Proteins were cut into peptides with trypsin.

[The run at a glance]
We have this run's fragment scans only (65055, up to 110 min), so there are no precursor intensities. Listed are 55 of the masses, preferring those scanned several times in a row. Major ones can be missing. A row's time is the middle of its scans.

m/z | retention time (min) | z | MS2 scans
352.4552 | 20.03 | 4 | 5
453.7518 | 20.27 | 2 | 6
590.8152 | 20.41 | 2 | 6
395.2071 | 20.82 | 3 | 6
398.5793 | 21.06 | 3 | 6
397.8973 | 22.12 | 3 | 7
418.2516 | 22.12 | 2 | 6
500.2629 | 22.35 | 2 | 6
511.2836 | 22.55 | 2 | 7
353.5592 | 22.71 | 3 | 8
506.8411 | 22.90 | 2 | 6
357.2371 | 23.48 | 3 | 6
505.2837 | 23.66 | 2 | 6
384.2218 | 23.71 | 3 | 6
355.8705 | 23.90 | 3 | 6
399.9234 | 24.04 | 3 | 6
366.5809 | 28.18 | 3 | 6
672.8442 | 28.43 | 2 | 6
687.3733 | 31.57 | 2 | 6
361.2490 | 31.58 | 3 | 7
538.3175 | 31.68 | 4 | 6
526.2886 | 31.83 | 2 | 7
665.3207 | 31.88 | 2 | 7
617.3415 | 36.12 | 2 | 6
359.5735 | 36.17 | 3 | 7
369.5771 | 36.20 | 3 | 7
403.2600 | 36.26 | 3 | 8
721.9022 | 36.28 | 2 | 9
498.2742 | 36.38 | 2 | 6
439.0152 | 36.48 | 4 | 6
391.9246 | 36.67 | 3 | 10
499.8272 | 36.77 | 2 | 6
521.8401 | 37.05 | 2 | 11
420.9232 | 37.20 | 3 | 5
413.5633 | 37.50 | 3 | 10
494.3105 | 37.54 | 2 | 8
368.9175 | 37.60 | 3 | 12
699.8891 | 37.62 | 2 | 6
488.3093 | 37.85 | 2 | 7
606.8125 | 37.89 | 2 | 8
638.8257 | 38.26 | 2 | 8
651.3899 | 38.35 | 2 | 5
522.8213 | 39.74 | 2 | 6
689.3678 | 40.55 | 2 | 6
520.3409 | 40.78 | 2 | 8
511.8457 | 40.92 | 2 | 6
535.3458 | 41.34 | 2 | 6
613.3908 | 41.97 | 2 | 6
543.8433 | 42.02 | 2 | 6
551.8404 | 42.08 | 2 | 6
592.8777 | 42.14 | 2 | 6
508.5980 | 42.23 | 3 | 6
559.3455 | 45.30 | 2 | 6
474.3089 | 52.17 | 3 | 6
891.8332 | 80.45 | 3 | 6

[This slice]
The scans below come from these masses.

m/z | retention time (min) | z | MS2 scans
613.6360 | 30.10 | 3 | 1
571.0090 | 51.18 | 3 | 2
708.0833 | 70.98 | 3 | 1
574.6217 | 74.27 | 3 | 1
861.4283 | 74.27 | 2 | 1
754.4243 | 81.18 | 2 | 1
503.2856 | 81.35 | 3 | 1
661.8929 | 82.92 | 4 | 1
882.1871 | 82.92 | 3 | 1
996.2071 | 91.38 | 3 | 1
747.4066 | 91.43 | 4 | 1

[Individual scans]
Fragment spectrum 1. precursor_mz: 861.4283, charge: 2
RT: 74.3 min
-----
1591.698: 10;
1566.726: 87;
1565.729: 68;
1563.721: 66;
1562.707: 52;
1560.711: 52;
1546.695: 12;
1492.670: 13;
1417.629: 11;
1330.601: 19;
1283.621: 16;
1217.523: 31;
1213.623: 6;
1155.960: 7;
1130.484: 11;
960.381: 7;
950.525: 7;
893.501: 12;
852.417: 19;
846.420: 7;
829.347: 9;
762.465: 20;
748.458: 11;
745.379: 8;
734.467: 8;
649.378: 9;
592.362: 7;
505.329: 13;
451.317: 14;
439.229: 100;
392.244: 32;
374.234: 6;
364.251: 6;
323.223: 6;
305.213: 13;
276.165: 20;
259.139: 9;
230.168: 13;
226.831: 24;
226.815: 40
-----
Proposed sequence: (tmtpro)-SISGLMGSMDYTR (99%)
Assigned peaks: 259.139 -> y2-NH3, 276.165 -> y2, 305.213 -> tag ion, 364.251 -> a1, 392.244 -> b1, 439.229 -> y3, 505.329 -> b2, 592.362 -> b3, 649.378 -> b4, 734.467 -> a5, 762.465 -> b5, 829.347 -> y7, 852.417 -> prec-H2O^2+, 893.501 -> b6, 950.525 -> b7, 960.381 -> y8, 1130.484 -> y10, 1217.523 -> y11, 1283.621 -> b10, 1330.601 -> y12

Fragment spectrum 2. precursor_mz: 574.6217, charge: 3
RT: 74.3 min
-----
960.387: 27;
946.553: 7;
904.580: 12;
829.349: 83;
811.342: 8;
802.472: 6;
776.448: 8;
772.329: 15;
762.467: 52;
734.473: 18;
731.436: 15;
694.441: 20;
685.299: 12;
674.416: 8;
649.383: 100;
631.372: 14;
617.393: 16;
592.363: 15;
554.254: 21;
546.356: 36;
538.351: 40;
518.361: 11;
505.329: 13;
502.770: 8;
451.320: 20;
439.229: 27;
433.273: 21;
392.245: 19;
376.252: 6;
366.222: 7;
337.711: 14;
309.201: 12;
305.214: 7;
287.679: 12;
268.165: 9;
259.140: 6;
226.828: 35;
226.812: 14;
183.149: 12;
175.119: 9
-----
Same neutral mass as scan 1, in a different charge state and at about the same time. The peaks in common include scan 1's b1, b2, b3, b4, b5, y3, y7 and y8.
Proposed sequence: (tmtpro)-SISGLMGSMDYTR (99%)
Assigned peaks: 175.119 -> y1, 259.140 -> y2-NH3, 305.214 -> tag ion, 392.245 -> b1, 439.229 -> y3, 505.329 -> b2, 554.254 -> y4, 592.363 -> b3, 631.372 -> b4-H2O, 649.383 -> b4, 685.299 -> y5, 734.473 -> a5, 762.467 -> b5, 772.329 -> y6, 811.342 -> y7-H2O, 829.349 -> y7, 960.387 -> y8
Another precursor seems to contribute: (tmtpro)-AGIAGGADSSSVLPIGVSK(tmtpro) (4+), giving 433.273 -> b2, 451.320 -> y1, 538.351 -> y2, 546.356 -> b3, 617.393 -> b4, 674.416 -> b5, 694.441 -> y4, 731.436 -> b6, 802.472 -> b7, 904.580 -> y6

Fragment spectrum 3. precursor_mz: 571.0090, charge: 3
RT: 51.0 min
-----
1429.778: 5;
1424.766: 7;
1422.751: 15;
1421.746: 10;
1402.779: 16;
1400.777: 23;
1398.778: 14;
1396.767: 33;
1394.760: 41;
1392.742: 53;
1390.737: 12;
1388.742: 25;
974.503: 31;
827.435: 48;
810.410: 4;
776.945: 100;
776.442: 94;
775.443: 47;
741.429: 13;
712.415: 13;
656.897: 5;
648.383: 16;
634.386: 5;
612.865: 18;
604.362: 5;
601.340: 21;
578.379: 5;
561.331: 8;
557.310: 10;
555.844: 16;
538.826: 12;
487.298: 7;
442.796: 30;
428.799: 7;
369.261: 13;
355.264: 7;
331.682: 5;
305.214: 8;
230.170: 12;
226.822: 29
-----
Proposed sequence: (tmtpro)-K(tmtpro)FPENAQLR (99%)
Assigned peaks: 305.214 -> tag ion, 369.261 -> b1^2+, 442.796 -> b2^2+, 487.298 -> y4, 555.844 -> b4^2+, 601.340 -> y5, 612.865 -> b5^2+, 648.383 -> b6^2+, 712.415 -> b7^2+, 810.410 -> y7-NH3, 827.435 -> y7, 974.503 -> y8

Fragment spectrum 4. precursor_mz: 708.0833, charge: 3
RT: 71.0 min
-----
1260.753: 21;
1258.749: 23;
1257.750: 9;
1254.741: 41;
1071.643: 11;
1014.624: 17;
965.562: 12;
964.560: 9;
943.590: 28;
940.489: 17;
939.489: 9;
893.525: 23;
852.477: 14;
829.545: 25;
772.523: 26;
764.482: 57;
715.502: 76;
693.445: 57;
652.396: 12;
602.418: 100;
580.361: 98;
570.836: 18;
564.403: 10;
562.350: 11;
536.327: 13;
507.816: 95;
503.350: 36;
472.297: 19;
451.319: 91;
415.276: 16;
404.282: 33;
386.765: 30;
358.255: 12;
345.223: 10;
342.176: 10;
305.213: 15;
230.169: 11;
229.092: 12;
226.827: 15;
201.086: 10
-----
Proposed sequence: (tmtpro)-VVVLGGNAGSAEALEK(tmtpro) (99%)
Assigned peaks: 201.086 -> internal AE, 229.092 -> internal GGN, 305.213 -> tag ion, 342.176 -> internal LGGN, 404.282 -> b1, 451.319 -> y1, 503.350 -> b2, 562.350 -> y2-H2O, 580.361 -> y2, 602.418 -> b3, 693.445 -> y3, 715.502 -> b4, 764.482 -> y4, 772.523 -> b5, 829.545 -> b6, 893.525 -> y5, 943.590 -> b7, 964.560 -> y6, 1014.624 -> b8, 1071.643 -> b9

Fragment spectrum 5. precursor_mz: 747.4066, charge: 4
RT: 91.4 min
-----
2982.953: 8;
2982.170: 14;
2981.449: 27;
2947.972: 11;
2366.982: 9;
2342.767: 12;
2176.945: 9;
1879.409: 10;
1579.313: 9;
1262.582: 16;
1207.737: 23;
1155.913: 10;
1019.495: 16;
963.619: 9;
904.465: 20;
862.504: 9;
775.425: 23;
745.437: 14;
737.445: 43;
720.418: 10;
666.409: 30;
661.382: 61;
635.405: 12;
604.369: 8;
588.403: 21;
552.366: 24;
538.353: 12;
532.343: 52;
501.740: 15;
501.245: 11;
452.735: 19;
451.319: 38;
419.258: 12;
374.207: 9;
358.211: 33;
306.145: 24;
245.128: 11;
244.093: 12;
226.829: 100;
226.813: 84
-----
Proposed sequence: (tmtpro)-GGLENEDADGVYAALPFLIANTK(tmtpro) (99%)
Assigned peaks: 244.093 -> internal EN, 245.128 -> internal PF, 306.145 -> internal YAA, 358.211 -> internal LPF, 419.258 -> b2, 451.319 -> y1, 532.343 -> b3, 552.366 -> y2, 604.369 -> y8^2+, 661.382 -> b4, 666.409 -> y3, 720.418 -> y4-NH3, 737.445 -> y4, 775.425 -> b5, 904.465 -> b6, 963.619 -> y6, 1019.495 -> b7, 1207.737 -> y8, 1262.582 -> b10

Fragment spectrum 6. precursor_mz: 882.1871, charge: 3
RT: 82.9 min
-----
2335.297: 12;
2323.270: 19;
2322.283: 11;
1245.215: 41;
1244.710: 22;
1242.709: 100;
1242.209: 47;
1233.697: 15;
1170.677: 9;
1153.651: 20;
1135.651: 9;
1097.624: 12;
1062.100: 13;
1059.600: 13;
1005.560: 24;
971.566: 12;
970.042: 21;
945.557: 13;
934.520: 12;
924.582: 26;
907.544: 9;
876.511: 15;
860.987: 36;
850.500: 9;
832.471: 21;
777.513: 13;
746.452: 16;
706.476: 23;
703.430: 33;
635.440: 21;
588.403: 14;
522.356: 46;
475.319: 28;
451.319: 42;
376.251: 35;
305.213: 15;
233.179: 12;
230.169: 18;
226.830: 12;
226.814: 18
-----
Proposed sequence: (tmtpro)-AVLDELNK(tmtpro)GGDFAALAK(tmtpro) (99%)
Assigned peaks: 305.213 -> tag ion, 376.251 -> b1, 451.319 -> y1, 475.319 -> b2, 522.356 -> y2, 588.403 -> b3, 635.440 -> y3, 703.430 -> b4, 706.476 -> y4, 746.452 -> b8^2+, 777.513 -> y5, 832.471 -> b5, 850.500 -> y11^2+, 860.987 -> b11^2+, 876.511 -> prec-NH3^3+, 924.582 -> y6, 934.520 -> b12^2+, 945.557 -> b6, 970.042 -> b13^2+, 971.566 -> y13^2+, 1005.560 -> b14^2+, 1059.600 -> b7, 1062.100 -> b15^2+, 1097.624 -> b16^2+, 1153.651 -> y9

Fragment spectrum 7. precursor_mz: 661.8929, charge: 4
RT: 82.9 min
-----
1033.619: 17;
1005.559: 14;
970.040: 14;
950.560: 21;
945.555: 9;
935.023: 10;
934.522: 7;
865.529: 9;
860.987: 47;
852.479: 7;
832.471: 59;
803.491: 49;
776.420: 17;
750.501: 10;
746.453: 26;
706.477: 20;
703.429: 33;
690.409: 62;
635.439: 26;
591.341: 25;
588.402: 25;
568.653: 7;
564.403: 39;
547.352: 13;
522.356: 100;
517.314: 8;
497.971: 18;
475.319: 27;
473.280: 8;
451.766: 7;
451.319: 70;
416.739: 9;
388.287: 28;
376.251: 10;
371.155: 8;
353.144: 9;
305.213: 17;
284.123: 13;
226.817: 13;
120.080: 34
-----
Same neutral mass as scan 6, in a different charge state and at about the same time. The peaks in common include scan 6's b11^2+, b12^2+, b13^2+, b14^2+, y1, y2, y3 and y4.
Proposed sequence: (tmtpro)-AVLDELNK(tmtpro)GGDFAALAK(tmtpro) (99%)
Assigned peaks: 120.080 -> imm(F), 305.213 -> tag ion, 376.251 -> b1, 451.319 -> y1, 475.319 -> b2, 522.356 -> y2, 547.352 -> internal NK(tmtpro), 588.402 -> b3, 635.439 -> y3, 703.429 -> b4, 706.477 -> y4, 746.453 -> b8^2+, 832.471 -> b5, 852.479 -> b11-NH3^2+, 860.987 -> b11^2+, 934.522 -> b12^2+, 935.023 -> b12^2+ isotope, 945.555 -> b6, 970.040 -> b13^2+, 1005.559 -> b14^2+
Another precursor seems to contribute: (tmtpro)-QTGVIFPADSVK(tmtpro)L (3+), giving 564.403 -> y2, 591.341 -> b3, 690.409 -> b4, 750.501 -> y4, 803.491 -> b5, 865.529 -> y5, 950.560 -> b6, 1033.619 -> y7

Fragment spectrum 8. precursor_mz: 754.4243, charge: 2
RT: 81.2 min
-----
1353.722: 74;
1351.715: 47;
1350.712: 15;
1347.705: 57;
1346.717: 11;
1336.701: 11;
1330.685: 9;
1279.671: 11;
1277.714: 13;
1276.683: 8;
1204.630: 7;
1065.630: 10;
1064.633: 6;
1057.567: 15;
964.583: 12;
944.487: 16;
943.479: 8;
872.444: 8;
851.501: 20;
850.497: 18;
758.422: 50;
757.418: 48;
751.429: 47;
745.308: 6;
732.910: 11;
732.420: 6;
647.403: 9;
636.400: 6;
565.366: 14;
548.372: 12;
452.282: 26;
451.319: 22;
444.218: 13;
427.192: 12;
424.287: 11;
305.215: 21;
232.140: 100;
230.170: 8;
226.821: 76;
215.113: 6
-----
Proposed sequence: (tmtpro)-FLADVITPDGR (99%)
Assigned peaks: 215.113 -> y2-NH3, 232.140 -> y2, 305.215 -> tag ion, 424.287 -> a1, 427.192 -> y4-NH3, 444.218 -> y4, 452.282 -> b1, 565.366 -> b2, 636.400 -> b3, 751.429 -> b4, 757.418 -> y7, 850.497 -> b5, 872.444 -> y8, 943.479 -> y9, 1064.633 -> b7

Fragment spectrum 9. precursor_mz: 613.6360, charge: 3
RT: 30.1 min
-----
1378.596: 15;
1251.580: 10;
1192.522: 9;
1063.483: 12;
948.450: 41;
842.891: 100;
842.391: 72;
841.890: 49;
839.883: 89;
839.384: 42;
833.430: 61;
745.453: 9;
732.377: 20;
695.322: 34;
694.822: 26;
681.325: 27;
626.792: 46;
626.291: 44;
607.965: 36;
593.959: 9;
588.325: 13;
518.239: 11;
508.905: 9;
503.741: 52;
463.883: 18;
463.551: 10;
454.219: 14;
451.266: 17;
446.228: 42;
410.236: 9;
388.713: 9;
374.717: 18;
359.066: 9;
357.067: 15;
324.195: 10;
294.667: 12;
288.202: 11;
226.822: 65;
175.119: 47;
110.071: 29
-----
Proposed sequence: (tmtpro)-RGEEDDTSGHYLR (99%)
Assigned peaks: 110.071 -> imm(H), 175.119 -> y1, 288.202 -> y2, 294.667 -> y4^2+, 324.195 -> b3^2+, 388.713 -> b4^2+, 446.228 -> b5^2+, 451.266 -> y3, 503.741 -> b6^2+, 588.325 -> y4, 607.965 -> prec-NH3^3+, 626.291 -> b9^2+, 626.792 -> b9^2+ isotope, 694.822 -> b10^2+, 695.322 -> b10^2+ isotope, 732.377 -> y6, 833.430 -> y7, 948.450 -> y8, 1063.483 -> y9, 1192.522 -> y10, 1251.580 -> b9, 1378.596 -> y12

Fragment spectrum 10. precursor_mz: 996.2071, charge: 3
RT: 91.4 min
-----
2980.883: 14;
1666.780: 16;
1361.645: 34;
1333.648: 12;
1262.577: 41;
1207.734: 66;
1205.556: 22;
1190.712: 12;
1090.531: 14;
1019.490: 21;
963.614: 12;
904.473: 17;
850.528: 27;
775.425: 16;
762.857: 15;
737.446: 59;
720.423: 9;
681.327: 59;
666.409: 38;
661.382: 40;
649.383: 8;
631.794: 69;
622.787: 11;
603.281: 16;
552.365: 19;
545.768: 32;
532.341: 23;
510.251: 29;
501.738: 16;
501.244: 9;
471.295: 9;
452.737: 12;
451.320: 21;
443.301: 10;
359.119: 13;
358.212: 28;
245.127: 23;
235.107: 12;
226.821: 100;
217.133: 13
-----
Same neutral mass as scan 5, in a different charge state and at about the same time. Shared peaks include that scan's b7, b10, y1, y2, y3, y4, y6 and y8.
Proposed sequence: (tmtpro)-GGLENEDADGVYAALPFLIANTK(tmtpro) (99%)
Assigned peaks: 217.133 -> internal PF-CO, 235.107 -> internal YA, 245.127 -> internal PF, 358.212 -> internal LPF, 359.119 -> internal NED, 451.320 -> y1, 471.295 -> internal LPFL, 532.341 -> b3, 552.365 -> y2, 649.383 -> y3-NH3, 661.382 -> b4, 666.409 -> y3, 720.423 -> y4-NH3, 737.446 -> y4, 775.425 -> b5, 850.528 -> y5, 904.473 -> b6, 963.614 -> y6, 1019.490 -> b7, 1090.531 -> b8, 1190.712 -> y8-NH3, 1205.556 -> b9, 1207.734 -> y8, 1262.577 -> b10, 1333.648 -> a11, 1361.645 -> b11, 1666.780 -> b14

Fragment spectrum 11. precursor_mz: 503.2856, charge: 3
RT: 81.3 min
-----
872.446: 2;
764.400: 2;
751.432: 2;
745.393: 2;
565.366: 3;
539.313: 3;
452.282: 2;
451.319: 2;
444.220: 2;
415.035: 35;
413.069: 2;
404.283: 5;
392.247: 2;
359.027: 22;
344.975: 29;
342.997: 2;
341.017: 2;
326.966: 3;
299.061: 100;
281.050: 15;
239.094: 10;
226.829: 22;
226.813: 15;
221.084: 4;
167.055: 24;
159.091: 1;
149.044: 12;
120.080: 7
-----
Same neutral mass as scan 8, at another charge and at about the same time. Recurring here: scan 8's b1, b2, b4, y4 and y8.
Proposed sequence: (tmtpro)-FLADVITPDGR (90%)
Assigned peaks: 120.080 -> imm(F), 444.220 -> y4, 452.282 -> b1, 565.366 -> b2, 751.432 -> b4, 872.446 -> y8

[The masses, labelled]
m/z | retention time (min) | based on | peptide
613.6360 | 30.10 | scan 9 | (tmtpro)-RGEEDDTSGHYLR
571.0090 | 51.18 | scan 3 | (tmtpro)-K(tmtpro)FPENAQLR
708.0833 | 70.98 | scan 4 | (tmtpro)-VVVLGGNAGSAEALEK(tmtpro)
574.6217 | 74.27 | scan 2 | (tmtpro)-SISGLMGSMDYTR
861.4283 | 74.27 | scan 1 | (tmtpro)-SISGLMGSMDYTR
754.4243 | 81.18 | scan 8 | (tmtpro)-FLADVITPDGR
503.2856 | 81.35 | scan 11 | (tmtpro)-FLADVITPDGR
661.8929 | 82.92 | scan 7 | (tmtpro)-AVLDELNK(tmtpro)GGDFAALAK(tmtpro)
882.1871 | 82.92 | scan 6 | (tmtpro)-AVLDELNK(tmtpro)GGDFAALAK(tmtpro)
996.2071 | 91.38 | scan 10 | (tmtpro)-GGLENEDADGVYAALPFLIANTK(tmtpro)
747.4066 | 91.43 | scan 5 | (tmtpro)-GGLENEDADGVYAALPFLIANTK(tmtpro)